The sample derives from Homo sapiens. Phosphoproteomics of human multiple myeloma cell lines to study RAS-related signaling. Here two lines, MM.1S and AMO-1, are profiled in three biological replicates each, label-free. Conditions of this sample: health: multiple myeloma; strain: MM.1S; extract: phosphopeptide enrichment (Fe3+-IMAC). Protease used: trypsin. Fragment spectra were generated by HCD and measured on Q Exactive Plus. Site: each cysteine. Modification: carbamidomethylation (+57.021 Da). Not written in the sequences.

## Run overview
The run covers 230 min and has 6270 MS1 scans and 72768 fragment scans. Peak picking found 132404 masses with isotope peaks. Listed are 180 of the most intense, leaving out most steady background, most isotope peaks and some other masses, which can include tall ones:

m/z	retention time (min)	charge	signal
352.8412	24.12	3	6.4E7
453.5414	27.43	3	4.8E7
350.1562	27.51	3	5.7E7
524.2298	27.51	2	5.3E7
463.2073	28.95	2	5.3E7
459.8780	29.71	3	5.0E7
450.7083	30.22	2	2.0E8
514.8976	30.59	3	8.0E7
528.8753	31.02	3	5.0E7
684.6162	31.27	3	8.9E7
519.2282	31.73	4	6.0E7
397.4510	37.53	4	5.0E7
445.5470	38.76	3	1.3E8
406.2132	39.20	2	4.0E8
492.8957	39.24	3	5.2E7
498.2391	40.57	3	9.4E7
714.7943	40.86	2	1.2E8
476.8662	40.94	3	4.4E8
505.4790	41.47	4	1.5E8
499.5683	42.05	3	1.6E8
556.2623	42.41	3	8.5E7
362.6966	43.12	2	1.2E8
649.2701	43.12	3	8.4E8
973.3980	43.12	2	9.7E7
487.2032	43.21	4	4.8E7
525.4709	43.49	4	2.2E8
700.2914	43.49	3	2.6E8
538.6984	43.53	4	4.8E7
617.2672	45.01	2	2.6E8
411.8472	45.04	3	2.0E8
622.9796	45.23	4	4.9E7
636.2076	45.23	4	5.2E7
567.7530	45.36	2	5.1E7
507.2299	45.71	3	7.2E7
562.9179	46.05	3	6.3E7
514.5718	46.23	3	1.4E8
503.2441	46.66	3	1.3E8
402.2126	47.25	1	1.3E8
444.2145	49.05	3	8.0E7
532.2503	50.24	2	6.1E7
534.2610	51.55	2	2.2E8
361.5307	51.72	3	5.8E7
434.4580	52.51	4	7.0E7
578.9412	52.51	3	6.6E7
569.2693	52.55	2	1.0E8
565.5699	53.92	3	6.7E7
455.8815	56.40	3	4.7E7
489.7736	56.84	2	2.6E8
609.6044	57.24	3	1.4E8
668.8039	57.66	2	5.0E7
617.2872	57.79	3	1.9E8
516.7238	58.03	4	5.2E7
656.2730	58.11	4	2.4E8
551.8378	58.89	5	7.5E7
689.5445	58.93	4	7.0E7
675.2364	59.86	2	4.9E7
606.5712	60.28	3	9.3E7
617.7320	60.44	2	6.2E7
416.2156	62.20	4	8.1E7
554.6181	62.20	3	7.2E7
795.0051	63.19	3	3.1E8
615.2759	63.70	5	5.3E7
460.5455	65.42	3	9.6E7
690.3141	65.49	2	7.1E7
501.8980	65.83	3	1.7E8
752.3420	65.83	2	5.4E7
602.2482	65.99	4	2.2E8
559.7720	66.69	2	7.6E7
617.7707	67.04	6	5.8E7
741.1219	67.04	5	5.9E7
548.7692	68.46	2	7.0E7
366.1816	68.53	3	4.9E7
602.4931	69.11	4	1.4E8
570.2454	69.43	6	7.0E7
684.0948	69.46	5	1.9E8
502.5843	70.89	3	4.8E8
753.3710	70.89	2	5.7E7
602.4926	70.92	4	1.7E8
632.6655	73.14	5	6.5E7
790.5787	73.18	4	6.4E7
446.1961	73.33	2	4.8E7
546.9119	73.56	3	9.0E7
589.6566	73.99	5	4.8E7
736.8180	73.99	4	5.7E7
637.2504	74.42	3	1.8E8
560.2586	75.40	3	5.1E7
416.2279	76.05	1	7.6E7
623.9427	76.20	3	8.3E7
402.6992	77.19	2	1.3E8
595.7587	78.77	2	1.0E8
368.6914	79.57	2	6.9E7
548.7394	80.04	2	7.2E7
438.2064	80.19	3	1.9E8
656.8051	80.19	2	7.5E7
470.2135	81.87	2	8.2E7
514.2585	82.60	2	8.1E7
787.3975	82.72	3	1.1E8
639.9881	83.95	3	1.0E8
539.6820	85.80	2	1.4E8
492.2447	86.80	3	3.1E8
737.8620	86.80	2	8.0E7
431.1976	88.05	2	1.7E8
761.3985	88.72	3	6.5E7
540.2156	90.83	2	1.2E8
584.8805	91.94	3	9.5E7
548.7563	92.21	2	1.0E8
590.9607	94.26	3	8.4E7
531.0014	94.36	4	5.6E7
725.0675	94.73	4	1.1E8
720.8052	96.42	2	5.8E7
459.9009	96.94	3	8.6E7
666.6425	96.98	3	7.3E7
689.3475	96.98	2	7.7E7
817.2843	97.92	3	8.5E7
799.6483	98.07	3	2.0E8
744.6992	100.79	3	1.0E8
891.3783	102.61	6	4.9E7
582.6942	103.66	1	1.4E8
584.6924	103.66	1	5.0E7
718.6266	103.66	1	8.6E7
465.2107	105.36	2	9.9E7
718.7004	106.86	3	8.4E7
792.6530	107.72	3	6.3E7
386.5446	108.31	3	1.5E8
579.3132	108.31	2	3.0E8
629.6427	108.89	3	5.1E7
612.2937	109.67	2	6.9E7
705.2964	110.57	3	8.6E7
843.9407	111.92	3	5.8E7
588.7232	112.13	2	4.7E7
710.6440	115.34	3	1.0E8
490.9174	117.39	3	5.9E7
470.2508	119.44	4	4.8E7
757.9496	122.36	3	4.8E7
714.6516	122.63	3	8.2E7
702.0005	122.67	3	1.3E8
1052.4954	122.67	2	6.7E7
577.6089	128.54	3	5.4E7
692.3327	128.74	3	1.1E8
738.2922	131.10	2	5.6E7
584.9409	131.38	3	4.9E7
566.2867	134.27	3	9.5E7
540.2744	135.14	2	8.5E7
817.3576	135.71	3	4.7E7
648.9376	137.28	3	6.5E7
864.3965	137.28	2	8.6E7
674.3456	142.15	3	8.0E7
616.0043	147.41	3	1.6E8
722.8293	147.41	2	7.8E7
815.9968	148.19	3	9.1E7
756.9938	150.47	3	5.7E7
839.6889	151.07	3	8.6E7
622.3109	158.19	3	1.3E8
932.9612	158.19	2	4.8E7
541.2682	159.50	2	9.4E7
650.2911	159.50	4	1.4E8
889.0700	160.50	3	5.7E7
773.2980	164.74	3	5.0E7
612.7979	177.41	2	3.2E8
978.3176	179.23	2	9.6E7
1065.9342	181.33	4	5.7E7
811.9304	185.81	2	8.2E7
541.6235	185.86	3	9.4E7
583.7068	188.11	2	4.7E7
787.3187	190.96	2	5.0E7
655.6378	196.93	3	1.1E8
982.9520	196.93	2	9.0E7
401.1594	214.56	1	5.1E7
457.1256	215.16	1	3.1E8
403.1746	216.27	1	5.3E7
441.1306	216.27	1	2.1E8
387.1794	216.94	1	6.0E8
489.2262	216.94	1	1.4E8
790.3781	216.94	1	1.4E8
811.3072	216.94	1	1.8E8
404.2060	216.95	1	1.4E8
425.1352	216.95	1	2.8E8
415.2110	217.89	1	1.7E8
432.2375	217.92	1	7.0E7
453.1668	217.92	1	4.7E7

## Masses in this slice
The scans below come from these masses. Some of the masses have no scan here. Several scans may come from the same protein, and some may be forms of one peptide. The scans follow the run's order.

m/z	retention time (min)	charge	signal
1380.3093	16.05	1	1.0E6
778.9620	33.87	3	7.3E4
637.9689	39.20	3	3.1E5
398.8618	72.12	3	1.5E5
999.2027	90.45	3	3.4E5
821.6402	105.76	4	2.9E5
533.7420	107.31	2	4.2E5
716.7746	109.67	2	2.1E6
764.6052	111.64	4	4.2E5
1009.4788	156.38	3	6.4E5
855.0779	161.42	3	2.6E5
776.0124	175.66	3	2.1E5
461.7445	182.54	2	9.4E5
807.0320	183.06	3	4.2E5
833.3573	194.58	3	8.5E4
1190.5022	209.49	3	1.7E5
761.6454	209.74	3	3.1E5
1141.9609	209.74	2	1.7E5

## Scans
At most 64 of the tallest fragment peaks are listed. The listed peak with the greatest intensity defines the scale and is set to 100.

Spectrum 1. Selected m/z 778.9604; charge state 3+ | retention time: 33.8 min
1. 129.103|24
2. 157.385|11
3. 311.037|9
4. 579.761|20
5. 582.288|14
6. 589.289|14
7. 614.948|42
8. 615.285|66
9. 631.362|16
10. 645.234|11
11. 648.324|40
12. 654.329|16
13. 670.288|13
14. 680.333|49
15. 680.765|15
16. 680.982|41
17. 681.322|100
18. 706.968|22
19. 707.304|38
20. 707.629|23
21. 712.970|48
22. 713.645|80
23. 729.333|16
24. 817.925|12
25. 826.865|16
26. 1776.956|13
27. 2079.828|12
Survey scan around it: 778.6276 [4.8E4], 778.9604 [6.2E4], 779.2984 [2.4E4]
Putative peptide: none found

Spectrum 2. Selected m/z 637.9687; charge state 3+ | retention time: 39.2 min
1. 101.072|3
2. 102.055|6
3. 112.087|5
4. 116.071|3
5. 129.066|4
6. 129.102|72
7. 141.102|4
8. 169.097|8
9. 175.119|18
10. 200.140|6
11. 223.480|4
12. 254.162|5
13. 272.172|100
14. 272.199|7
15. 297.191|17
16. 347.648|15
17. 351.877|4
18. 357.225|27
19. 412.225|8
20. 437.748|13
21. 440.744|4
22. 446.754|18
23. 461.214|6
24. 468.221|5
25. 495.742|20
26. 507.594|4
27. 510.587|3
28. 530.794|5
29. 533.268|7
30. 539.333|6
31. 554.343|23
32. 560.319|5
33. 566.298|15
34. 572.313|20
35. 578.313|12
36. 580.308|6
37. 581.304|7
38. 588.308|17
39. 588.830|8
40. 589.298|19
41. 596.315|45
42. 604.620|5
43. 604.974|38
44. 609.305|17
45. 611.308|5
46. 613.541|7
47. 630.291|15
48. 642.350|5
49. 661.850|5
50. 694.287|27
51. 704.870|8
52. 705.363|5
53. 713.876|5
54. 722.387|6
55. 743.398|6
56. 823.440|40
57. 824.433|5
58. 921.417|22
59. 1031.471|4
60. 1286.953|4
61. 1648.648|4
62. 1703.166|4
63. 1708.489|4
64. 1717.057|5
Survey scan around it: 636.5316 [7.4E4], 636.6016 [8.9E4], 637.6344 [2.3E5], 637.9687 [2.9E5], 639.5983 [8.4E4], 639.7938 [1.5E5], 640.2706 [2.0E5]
Putative peptide: ISRKS[Phospho]PGDPAKPASS[Phospho]PR picked at isotope +1 - 80% / ISRKS[Phospho]PGDPAKPAS[Phospho]SPR picked at isotope +1 - 5%
Positional isomers that this scan does not fully resolve.
Protein: Holliday junction recognition protein (HJURP, Q8NCD3)
Fragment annotation (best match): 272.17: y2, 596.32: y6-H3PO4, 823.44: b8-H3PO4, 604.97: precursor-H3PO4^3, 357.23: b3, 694.29: y6, 554.34: b5-H3PO4, 921.42: b8, 495.74: y9^2, 446.75: y9-H3PO4^2, 175.12: y1, 609.31: b11^2, 297.19: internal-PAK, 630.29: y12^2, 347.65: y6^2, 412.23: b8-H3PO4^2, 169.10: internal-PA, 581.30: y12-H3PO4^2, 461.21: b8^2, 200.14: internal-AK, 254.16: y2-H2O, 560.32: b11-H3PO4^2, 112.09: immonium R-NH3, 141.10: internal-PA-CO

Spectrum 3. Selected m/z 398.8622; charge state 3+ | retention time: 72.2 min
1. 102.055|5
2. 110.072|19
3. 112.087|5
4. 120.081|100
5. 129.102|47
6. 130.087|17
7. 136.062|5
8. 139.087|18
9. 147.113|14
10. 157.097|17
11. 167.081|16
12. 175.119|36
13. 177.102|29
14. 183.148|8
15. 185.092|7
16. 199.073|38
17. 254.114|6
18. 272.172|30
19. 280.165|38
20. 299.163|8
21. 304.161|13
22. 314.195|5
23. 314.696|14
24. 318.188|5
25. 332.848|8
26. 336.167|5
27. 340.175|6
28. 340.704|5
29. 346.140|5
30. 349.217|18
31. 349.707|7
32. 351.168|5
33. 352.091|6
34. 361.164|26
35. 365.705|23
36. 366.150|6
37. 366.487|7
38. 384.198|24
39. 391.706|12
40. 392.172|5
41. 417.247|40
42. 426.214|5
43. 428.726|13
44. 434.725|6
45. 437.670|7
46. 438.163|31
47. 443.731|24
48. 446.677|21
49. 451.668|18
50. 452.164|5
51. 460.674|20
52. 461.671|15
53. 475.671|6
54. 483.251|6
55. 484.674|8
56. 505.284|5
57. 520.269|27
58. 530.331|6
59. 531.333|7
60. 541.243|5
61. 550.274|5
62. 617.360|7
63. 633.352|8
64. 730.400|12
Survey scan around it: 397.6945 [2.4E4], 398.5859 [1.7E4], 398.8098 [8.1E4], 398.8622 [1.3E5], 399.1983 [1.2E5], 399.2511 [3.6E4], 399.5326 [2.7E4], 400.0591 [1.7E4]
Putative peptide: LPSS[Phospho]PLGCRK - 50% / LPS[Phospho]SPLGCRK - 45%
Positional isomers that this scan does not fully resolve.
Protein: Holliday junction recognition protein (HJURP, Q8NCD3)
Fragment annotation (best match): 129.10: y1-H2O, 280.17: b3-H2O, 520.27: y4, 361.16: y9^3, 443.73: y8-H3PO4^2, 365.71: y6^2, 130.09: y1-NH3, 147.11: y1, 730.40: y6, 633.35: y5, 183.15: a2, 541.24: y9^2, 112.09: immonium R-NH3

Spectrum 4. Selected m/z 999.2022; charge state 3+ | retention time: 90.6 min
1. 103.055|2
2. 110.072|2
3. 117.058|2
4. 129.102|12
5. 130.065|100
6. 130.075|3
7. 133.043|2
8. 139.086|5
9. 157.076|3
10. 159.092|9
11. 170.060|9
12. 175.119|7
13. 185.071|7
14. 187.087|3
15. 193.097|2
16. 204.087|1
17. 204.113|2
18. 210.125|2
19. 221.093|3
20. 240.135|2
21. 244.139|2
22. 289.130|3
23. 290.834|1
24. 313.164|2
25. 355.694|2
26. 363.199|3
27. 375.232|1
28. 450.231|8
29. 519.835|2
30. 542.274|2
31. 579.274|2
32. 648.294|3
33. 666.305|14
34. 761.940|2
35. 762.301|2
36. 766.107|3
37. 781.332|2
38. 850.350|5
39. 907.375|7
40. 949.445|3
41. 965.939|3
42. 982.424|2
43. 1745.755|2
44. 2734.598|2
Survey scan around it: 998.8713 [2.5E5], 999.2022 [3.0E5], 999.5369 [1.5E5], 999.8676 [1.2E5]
Putative peptide: unknown

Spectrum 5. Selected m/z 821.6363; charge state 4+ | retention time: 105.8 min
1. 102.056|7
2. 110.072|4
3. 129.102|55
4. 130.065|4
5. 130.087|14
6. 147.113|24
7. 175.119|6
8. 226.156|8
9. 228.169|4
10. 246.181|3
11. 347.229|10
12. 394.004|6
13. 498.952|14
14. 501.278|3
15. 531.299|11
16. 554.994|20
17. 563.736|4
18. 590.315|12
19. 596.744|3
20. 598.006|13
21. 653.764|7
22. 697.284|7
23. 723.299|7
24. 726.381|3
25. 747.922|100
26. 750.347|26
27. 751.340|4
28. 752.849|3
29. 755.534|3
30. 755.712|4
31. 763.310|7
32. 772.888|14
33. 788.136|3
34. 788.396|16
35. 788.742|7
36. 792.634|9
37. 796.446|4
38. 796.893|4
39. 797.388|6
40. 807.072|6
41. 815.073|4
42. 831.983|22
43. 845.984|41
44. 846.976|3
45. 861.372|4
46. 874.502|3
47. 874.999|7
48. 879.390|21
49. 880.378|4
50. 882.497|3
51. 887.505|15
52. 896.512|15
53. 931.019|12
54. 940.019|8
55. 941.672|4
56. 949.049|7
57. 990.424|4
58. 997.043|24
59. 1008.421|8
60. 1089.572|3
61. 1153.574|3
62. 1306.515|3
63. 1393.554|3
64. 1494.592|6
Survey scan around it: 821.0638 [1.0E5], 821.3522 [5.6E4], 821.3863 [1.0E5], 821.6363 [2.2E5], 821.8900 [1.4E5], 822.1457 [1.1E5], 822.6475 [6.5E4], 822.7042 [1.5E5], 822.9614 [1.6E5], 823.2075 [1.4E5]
Putative peptide: VKTTPLRRPTETNPVTSNS[Phospho]DEECNETVK picked at isotope +1 - 98%
Protein: Transcriptional regulator ATRX (ATRX, P46100)
Fragment annotation: 747.92: b13^2, 129.10: y1-H2O, 845.98: b15^2, 750.35: y6, 997.04: b18^2, 147.11: y1, 879.39: y7, 887.51: b16-H2O^2, 896.51: b16^2, 498.95: b13^3, 130.09: y1-NH3, 598.01: b16^3, 931.02: b17-H2O^2, 590.32: y5, 531.30: b14^3, 347.23: y3, 940.02: b17^2, 1008.42: y8, 102.06: immonium E, 653.76: y11-H3PO4^2, 697.28: y12-H3PO4^2, 1494.59: y13-H3PO4, 228.17: b2, 796.89: precursor-H3PO4^4, 861.37: y7-H2O, 990.42: y8-H2O, 796.45: b14^2, 246.18: y2, 1393.55: y12-H3PO4, 1153.57: b21-H3PO4^2, 1306.52: y11-H3PO4, 596.74: y10-H3PO4^2

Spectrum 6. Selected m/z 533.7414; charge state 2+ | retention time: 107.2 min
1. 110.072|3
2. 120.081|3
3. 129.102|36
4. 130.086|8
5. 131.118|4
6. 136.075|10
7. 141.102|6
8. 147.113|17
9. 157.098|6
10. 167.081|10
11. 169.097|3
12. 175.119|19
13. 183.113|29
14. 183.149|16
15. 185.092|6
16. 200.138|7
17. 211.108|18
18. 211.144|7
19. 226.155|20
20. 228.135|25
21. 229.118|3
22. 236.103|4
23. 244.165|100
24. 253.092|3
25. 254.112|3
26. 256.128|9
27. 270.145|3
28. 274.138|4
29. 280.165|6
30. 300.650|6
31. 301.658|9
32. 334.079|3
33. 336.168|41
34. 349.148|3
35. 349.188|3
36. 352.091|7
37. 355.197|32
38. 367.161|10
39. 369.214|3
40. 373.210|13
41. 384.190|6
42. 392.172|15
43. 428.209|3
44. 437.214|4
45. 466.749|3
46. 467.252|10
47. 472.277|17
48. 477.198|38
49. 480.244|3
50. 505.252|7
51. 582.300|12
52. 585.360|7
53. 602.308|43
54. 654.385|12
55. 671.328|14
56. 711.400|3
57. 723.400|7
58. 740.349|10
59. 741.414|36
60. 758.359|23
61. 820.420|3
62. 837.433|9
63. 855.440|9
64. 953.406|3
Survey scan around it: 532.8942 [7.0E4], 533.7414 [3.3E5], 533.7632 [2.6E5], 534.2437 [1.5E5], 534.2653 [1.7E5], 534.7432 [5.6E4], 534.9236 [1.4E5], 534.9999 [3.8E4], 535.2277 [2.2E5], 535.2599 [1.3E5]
Putative peptide: LPSS[Phospho]PLGCR - 98%
Protein: Holliday junction recognition protein (HJURP, Q8NCD3)
Fragment annotation: 602.31: y5, 336.17: y6-H3PO4^2, 477.20: y8^2, 758.36: y7-H3PO4, 175.12: y1, 183.15: a2, 392.17: y3, 671.33: y6-H3PO4, 301.66: y5^2, 352.09: internal-PSS[Phospho], 211.14: b2, 505.25: y4, 280.17: b3-H2O, 428.21: y8-H3PO4^2, 334.08: internal-PSS[Phospho]-H2O

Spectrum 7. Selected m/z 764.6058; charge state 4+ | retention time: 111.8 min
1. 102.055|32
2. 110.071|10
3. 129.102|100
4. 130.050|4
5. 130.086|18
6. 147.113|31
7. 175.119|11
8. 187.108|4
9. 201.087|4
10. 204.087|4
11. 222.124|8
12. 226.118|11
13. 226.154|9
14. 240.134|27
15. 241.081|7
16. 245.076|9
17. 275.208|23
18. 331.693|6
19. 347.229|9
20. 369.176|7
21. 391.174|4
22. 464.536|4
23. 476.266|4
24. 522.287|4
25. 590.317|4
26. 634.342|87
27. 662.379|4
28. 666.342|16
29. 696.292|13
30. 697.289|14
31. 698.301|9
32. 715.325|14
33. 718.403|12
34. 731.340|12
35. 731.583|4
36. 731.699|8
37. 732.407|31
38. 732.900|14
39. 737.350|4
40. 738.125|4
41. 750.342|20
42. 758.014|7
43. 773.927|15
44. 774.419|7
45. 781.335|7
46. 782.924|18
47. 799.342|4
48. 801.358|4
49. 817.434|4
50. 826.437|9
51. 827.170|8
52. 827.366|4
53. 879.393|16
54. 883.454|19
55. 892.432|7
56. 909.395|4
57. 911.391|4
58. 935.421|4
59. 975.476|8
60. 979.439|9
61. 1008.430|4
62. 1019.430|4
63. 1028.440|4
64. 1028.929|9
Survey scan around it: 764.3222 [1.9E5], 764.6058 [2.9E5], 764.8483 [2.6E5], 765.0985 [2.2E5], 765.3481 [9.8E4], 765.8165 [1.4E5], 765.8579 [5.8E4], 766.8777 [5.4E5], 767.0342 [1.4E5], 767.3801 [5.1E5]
Putative peptide: TTPLRRPTETNPVTSNS[Phospho]DEECNETVK - 60% / TTPLRRPTETNPVTS[Phospho]NSDEECNETVK - 20%
Positional isomers that this scan does not fully resolve.
Protein: Transcriptional regulator ATRX (ATRX, P46100)
Fragment annotation (best match): 129.10: y1-H2O, 634.34: b11^2, 102.06: immonium E, 732.41: b13^2, 147.11: y1, 750.34: y6, 883.45: b16^2, 130.09: y1-NH3, 782.92: b14^2, 879.39: y7, 773.93: b14-H2O^2, 697.29: y12-H3PO4^2, 826.44: b15^2, 245.08: internal-DE, 347.23: y3, 975.48: b18-H3PO4^2, 774.42: b14-NH3^2, 522.29: b14^3, 590.32: y5, 817.43: b15-H2O^2, 1008.43: y8, 476.27: y4

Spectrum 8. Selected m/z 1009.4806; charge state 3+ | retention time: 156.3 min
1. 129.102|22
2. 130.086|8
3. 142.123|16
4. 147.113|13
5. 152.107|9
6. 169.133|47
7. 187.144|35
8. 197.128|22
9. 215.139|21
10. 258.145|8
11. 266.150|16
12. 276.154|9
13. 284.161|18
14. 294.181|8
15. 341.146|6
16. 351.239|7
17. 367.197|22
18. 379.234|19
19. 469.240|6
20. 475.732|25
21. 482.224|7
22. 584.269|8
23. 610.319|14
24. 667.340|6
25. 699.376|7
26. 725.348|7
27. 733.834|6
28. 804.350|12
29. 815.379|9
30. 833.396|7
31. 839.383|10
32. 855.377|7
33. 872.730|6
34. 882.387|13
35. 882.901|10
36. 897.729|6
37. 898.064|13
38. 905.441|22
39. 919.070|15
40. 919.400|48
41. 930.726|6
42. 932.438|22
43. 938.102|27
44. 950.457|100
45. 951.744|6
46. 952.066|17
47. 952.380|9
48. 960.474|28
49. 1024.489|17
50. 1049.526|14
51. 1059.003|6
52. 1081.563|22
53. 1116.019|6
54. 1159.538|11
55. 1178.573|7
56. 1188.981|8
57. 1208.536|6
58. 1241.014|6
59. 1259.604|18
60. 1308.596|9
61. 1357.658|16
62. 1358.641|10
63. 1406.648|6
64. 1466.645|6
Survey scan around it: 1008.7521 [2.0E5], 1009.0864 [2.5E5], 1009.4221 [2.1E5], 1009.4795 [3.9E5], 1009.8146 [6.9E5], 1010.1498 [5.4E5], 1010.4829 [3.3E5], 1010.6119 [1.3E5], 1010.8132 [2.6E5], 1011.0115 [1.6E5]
Putative peptide: LTPVSLSNS[Phospho]PIKGADCQEVPQDKDGYK - 98%
Protein: Transcriptional regulator ATRX (ATRX, P46100)
Fragment annotation: 950.46: y8, 187.14: a2, 938.10: y25^3, 475.73: y8^2, 197.13: b2-H2O, 367.20: y3, 129.10: y1-H2O, 215.14: b2, 284.16: internal-PVS, 1259.60: y23-H3PO4^2, 1024.49: y18^2, 266.15: internal-PVS-H2O, 1049.53: y9, 610.32: y5, 147.11: y1, 1159.54: y21-H3PO4^2, 1308.60: y23^2, 294.18: b3-H2O, 130.09: y1-NH3, 584.27: internal-PQDKD, 1178.57: y10, 725.35: y6, 482.22: y4, 855.38: y15^2, 1406.65: y25^2, 1466.65: y12, 733.83: y12^2, 1116.02: y20-H3PO4^2, 1208.54: y21^2, 1059.00: y19-H3PO4^2, 341.15: internal-PQD, 469.24: internal-PQDK

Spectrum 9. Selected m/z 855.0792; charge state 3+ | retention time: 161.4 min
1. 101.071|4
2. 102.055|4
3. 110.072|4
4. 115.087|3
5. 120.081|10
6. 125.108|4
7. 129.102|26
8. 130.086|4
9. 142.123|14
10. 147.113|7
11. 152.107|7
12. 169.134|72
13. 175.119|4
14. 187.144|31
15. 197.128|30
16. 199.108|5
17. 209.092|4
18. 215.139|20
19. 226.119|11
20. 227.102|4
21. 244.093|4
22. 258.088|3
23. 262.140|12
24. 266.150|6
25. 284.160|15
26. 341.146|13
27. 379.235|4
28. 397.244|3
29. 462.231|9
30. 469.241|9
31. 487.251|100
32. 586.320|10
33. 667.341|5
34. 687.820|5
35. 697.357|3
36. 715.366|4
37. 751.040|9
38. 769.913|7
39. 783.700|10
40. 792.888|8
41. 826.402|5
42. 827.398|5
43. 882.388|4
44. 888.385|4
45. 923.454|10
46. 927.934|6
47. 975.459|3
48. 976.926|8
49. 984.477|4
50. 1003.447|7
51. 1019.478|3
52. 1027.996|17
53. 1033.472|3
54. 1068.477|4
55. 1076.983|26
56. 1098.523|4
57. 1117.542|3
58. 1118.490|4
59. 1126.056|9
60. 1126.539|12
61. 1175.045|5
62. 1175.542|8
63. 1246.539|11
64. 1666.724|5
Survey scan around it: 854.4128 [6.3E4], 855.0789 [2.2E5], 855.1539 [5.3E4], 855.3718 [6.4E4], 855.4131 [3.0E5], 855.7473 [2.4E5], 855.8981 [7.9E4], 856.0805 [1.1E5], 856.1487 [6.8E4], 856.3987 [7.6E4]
Compared with scan 8, the neutral mass is about 463.20 Da lighter. Recurring here: scan 8's b2 and y1. Shifted by that mass: scan 8's y6 to 262.14 (y2 here), y8 to 487.25 (y4 here), y9 to 586.32 (y5 here), y10 to 715.37 (y6 here), y12 to 1003.45 (y8 here).
Putative peptide: LTPVSLSNS[Phospho]PIKGADCQEVPQDK - 98%
Protein: Transcriptional regulator ATRX (ATRX, P46100)
Fragment annotation: 487.25: y4, 187.14: a2, 197.13: b2-H2O, 1076.98: y19^2, 129.10: y1-H2O, 215.14: b2, 1028.00: y19-H3PO4^2, 284.16: internal-PVS, 341.15: internal-PQD, 262.14: y2, 1246.54: y11, 226.12: internal-PQ, 783.70: y21^3, 586.32: y5, 469.24: y4-H2O, 1126.06: y21-H3PO4^2, 976.93: y17^2, 792.89: y14^2, 1175.54: y21^2 iso1, 147.11: y1, 1003.45: y8, 266.15: internal-PVS-H2O, 927.93: y17-H3PO4^2, 687.82: y12^2, 1175.05: y21^2, 827.40: y15-H3PO4^2, 826.40: y7-NH3, 199.11: internal-TP, 244.09: internal-QD, 1068.48: y19-NH3^2, 102.06: immonium E, 715.37: y6, 130.09: y1-NH3, 984.48: y18-H3PO4^2, 101.07: immonium Q, 1033.47: y18^2, 697.36: y6-H2O, 397.24: internal-PVSL

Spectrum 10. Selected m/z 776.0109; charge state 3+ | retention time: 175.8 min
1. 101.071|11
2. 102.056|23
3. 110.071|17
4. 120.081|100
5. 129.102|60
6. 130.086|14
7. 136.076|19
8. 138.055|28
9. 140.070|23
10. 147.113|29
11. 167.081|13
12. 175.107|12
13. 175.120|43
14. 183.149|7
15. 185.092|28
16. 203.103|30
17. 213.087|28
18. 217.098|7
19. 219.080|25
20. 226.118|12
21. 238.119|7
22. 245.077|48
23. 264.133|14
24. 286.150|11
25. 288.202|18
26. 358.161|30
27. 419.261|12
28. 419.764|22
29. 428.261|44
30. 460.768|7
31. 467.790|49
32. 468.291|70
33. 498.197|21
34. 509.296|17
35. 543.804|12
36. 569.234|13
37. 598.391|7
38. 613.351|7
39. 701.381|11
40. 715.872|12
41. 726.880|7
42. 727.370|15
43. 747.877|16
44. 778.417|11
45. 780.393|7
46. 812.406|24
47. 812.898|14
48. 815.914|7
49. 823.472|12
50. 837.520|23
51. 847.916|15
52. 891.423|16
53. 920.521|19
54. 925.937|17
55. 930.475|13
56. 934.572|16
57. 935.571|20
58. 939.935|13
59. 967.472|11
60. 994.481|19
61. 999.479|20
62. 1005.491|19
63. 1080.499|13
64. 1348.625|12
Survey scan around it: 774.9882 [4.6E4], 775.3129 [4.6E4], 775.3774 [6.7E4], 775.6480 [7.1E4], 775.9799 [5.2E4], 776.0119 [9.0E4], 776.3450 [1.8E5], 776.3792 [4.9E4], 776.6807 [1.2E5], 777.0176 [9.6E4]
Putative peptide: ETFS[Phospho]SAEGTVDKDTTIM[Oxidation]ELR - 80% / ETFSS[Phospho]AEGTVDKDTTIM[Oxidation]ELR - 15%
Positional isomers that this scan does not fully resolve.
Protein: Transcriptional regulator ATRX (ATRX, P46100)
Fragment annotation (best match): 120.08: immonium F, 175.12: y1, 203.10: a2, 213.09: b2-H2O, 812.41: y14^2, 102.06: a1, 999.48: y18-H3PO4^2, 994.48: y8, 288.20: y2, 925.94: y17-H3PO4^2, 747.88: y13^2, 891.42: y16^2, 847.92: y15^2, 778.42: y6, 815.91: y15-CH4SO^2, 780.39: y14-CH4SO^2

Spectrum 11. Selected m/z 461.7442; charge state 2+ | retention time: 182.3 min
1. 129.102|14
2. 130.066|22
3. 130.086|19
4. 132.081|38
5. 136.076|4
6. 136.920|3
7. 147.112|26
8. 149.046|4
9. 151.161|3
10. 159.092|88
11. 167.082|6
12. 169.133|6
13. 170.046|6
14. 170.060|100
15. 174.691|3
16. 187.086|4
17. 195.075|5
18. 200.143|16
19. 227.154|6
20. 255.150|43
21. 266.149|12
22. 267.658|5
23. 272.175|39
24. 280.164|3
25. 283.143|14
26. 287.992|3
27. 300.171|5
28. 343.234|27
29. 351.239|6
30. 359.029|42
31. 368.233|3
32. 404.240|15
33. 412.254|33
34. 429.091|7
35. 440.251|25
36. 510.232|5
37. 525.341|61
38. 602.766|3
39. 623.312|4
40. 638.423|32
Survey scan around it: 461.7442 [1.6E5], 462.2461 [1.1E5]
Putative peptide: WLIS[Phospho]PVK - 99%
Protein: Holliday junction recognition protein (HJURP, Q8NCD3)
Fragment annotation: 159.09: immonium W, 525.34: y5-H3PO4, 272.18: a2, 412.25: y4-H3PO4, 638.42: y6-H3PO4, 343.23: y3, 147.11: y1, 130.09: y1-NH3, 129.10: y1-H2O, 300.17: b2, 510.23: y4, 623.31: y5

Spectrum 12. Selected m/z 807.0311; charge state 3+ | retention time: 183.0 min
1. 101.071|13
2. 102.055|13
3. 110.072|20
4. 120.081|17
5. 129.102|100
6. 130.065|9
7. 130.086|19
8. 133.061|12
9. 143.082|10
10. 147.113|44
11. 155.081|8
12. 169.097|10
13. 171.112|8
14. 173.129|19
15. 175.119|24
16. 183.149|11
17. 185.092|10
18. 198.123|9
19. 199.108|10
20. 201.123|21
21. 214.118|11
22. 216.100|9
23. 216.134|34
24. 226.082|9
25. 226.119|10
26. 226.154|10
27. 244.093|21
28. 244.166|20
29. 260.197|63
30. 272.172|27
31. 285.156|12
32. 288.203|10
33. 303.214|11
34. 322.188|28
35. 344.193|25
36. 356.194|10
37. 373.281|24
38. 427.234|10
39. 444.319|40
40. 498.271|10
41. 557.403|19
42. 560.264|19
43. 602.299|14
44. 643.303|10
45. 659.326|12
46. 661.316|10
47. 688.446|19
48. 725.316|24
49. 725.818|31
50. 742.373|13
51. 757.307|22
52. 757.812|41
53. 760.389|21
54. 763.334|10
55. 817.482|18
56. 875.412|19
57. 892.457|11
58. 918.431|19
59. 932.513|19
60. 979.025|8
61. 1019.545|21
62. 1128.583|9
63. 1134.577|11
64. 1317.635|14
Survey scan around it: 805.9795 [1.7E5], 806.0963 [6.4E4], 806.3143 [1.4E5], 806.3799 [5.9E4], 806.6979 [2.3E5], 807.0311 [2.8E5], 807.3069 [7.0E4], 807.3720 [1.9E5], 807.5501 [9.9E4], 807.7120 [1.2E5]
Putative peptide: SKQSETVDQNS[Phospho]DSDEMLAILK picked at isotope +1 - 98%
Protein: Transcriptional regulator ATRX (ATRX, P46100)
Fragment annotation: 129.10: y1-H2O, 260.20: y2, 147.11: y1, 444.32: y4, 216.13: b2, 344.19: b3, 373.28: y3, 1019.55: y9, 760.39: b7, 244.09: internal-DQ, 201.12: internal-TV, 688.45: y6, 932.51: y8, 557.40: y5, 875.41: b8, 560.26: b5, 130.09: y1-NH3, 173.13: internal-TV-CO, 817.48: y7, 602.30: y11-H3PO4^2, 1317.64: y12-H3PO4, 101.07: immonium Q, 102.06: immonium E, 742.37: b7-H2O, 659.33: y12-H3PO4^2, 1134.58: y10, 661.32: b6, 643.30: b6-H2O, 763.33: y13-H2O^2, 199.11: b2-NH3, 198.12: b2-H2O, 216.10: internal-QS

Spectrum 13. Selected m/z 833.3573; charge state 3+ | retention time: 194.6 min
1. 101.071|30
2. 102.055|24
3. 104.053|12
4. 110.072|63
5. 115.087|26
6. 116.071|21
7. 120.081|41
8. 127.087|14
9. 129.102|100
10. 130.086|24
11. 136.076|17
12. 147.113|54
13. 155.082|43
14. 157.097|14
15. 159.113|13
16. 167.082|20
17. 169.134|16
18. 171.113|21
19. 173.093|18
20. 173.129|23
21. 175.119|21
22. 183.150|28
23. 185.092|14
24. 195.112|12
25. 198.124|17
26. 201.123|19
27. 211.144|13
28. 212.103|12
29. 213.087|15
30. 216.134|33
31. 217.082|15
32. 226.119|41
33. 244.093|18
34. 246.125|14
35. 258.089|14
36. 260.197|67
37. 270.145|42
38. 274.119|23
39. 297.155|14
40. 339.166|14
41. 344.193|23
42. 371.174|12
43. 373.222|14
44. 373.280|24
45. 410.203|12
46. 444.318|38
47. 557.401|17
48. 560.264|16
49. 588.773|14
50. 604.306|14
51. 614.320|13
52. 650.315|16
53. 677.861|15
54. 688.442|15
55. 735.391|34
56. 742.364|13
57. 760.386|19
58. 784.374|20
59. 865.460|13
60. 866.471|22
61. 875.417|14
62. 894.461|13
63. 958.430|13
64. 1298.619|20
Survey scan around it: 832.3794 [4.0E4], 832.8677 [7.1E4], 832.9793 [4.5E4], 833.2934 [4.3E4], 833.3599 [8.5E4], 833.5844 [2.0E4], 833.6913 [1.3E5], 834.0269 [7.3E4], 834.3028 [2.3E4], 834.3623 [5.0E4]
Putative peptide: SKQSETVDQNS[Phospho]DS[Phospho]DEMLAILK - 90%
Protein: Transcriptional regulator ATRX (ATRX, P46100)
Fragment annotation: 129.10: y1-H2O, 260.20: y2, 147.11: y1, 444.32: y4, 216.13: b2, 101.07: immonium Q, 130.09: y1-NH3, 373.28: y3, 102.06: immonium E, 344.19: b3, 760.39: b7, 557.40: y5, 198.12: b2-H2O, 560.26: b5, 688.44: y6, 875.42: b8, 104.05: immonium M

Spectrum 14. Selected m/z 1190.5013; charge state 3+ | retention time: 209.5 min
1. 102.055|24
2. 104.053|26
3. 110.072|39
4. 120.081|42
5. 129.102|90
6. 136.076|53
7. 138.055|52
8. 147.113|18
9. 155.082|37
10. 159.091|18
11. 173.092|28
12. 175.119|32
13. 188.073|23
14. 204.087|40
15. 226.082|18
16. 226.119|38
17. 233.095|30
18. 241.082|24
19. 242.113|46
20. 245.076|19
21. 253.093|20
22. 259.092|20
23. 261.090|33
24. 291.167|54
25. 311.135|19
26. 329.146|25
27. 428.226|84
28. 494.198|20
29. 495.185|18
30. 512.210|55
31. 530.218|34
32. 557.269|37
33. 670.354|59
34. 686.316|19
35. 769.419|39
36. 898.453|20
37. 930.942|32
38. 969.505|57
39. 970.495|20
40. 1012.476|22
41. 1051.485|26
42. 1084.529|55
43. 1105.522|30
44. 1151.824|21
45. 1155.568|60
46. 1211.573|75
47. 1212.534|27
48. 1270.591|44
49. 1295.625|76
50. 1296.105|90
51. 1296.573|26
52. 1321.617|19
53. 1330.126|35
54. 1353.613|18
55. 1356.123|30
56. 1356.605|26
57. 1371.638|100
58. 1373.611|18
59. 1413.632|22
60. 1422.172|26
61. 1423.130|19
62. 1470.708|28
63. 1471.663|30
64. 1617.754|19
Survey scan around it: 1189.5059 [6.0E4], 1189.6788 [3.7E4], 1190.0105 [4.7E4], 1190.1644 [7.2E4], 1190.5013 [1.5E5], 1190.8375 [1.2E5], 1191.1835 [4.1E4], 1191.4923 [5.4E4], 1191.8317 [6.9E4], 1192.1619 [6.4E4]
Putative peptide: ATS[Phospho]SSNPSS[Phospho]PAPDWYKDFVTDADAEVLEHSGK picked at isotope +1 - 35% / ATSSS[Phospho]NPSS[Phospho]PAPDWYKDFVTDADAEVLEHSGK picked at isotope +1 - 20% / ATSS[Phospho]SNPSS[Phospho]PAPDWYKDFVTDADAEVLEHSGK picked at isotope +1 - 15% / ATSSSNPS[Phospho]S[Phospho]PAPDWYKDFVTDADAEVLEHSGK picked at isotope +1 - 15%
Positional isomers that this scan does not fully resolve.
Protein: Transcriptional regulator ATRX (ATRX, P46100)
Fragment annotation (best match): 1371.64: y13, 129.10: y1-H2O, 428.23: y4, 1295.63: y23^2, 1211.57: y21^2, 1155.57: y11, 670.35: y6, 969.51: y9, 1084.53: y10, 291.17: y3, 136.08: immonium Y, 242.11: b3-H3PO4, 1270.59: y12, 120.08: immonium F, 769.42: y7, 110.07: immonium H, 557.27: y5, 155.08: b2-H2O, 1330.13: y24-H3PO4^2, 530.22: b6-H3PO4, 930.94: y17^2, 1105.52: y19^2, 173.09: b2, 1470.71: y14, 1422.17: y26-H3PO4^2, 329.15: b4-H3PO4, 102.06: immonium E, 1413.63: y25-H2O^2, 1012.48: y18^2, 898.45: y8, 1617.75: y15, 686.32: y13^2, 1353.61: y13-H2O, 147.11: y1, 159.09: immonium W

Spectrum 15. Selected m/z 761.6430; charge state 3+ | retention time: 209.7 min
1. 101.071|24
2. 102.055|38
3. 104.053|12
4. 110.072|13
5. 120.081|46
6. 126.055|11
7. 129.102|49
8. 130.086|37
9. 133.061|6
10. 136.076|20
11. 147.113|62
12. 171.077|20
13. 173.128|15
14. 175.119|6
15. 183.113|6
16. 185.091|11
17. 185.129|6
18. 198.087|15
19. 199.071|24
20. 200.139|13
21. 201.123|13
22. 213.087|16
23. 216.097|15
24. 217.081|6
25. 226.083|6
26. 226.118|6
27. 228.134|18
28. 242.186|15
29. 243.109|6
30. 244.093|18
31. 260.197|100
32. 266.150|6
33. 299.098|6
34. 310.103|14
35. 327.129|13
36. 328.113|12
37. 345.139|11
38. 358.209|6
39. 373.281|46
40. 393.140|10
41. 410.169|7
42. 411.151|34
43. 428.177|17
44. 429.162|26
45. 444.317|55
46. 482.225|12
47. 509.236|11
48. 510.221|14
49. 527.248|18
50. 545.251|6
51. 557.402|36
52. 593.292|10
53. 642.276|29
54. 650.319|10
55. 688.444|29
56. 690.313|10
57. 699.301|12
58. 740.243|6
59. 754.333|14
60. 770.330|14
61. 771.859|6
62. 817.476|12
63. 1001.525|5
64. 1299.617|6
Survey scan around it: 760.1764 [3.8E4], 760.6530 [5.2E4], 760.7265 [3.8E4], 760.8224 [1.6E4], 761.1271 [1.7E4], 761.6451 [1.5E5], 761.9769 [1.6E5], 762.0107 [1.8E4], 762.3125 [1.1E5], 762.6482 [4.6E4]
Against scan 13, the neutral mass is about 215.14 Da lighter. Shared peaks include scan 13's y1, y2, y3, y4, y5 and y6. Shifted by that mass: that scan's b7 to 545.25 (b5 here).
Putative peptide: QSETVDQNS[Phospho]DS[Phospho]DEMLAILK - 90% / QSET[Phospho]VDQNSDS[Phospho]DEMLAILK - 5%
Positional isomers that this scan does not fully resolve.
Protein: Transcriptional regulator ATRX (ATRX, P46100)
Fragment annotation (best match): 260.20: y2, 147.11: y1, 444.32: y4, 129.10: y1-H2O, 373.28: y3, 102.06: immonium E, 130.09: y1-NH3, 557.40: y5, 642.28: b6-H2O, 688.44: y6, 429.16: b4-NH3, 101.07: a1, 199.07: b2-NH3, 244.09: internal-DQ, 527.25: b5-H2O, 428.18: b4-H2O, 216.10: b2, 198.09: b2-H2O, 173.13: internal-TV-CO, 242.19: y2-H2O, 770.33: b7-H2O, 201.12: internal-TV, 327.13: b3-H2O, 699.30: y12-H3PO4^2, 104.05: immonium M, 328.11: b3-NH3, 817.48: y7, 345.14: b3, 217.08: internal-SE, 243.11: internal-QN, 183.11: internal-TV-H2O, 185.13: internal-LA, 545.25: b5, 1001.53: y9-H3PO4

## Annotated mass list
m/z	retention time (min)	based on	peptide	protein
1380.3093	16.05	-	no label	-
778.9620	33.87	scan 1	no label	-
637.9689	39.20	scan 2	ISRKS[Phospho]PGDPAKPASS[Phospho]PR picked at isotope +1 (site uncertain)	HJURP
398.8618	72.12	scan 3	LPSS[Phospho]PLGCRK (site uncertain)	HJURP
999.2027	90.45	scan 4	no label	-
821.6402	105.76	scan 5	VKTTPLRRPTETNPVTSNS[Phospho]DEECNETVK picked at isotope +1	ATRX
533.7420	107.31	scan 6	LPSS[Phospho]PLGCR	HJURP
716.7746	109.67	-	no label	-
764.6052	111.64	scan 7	TTPLRRPTETNPVTSNS[Phospho]DEECNETVK (site uncertain)	ATRX
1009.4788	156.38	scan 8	LTPVSLSNS[Phospho]PIKGADCQEVPQDKDGYK	ATRX
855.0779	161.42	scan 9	LTPVSLSNS[Phospho]PIKGADCQEVPQDK	ATRX
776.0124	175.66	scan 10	ETFS[Phospho]SAEGTVDKDTTIM[Oxidation]ELR (site uncertain)	ATRX
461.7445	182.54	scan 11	WLIS[Phospho]PVK	HJURP
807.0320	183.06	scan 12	SKQSETVDQNS[Phospho]DSDEMLAILK picked at isotope +1	ATRX
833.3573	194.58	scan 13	SKQSETVDQNS[Phospho]DS[Phospho]DEMLAILK	ATRX
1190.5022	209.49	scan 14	ATS[Phospho]SSNPSS[Phospho]PAPDWYKDFVTDADAEVLEHSGK picked at isotope +1 (site uncertain)	ATRX
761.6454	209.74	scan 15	QSETVDQNS[Phospho]DS[Phospho]DEMLAILK (site uncertain)	ATRX
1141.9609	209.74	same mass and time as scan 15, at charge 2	QSETVDQNS[Phospho]DS[Phospho]DEMLAILK (site uncertain)	ATRX

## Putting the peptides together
- Scans 2, 3, 6 and 11: 4 peptides of Holliday junction recognition protein (HJURP, Q8NCD3). These scans cover residues 197-213, 409-415 and 639-648 of its 748 residues.
- Scans 5, 7, 8, 9, 10, 12, 13, 14 and 15: 8 peptides of Transcriptional regulator ATRX (ATRX, P46100). These scans cover residues 590-616, 659-686, 719-739, 886-905 and 1988-2019 of its 2492 residues.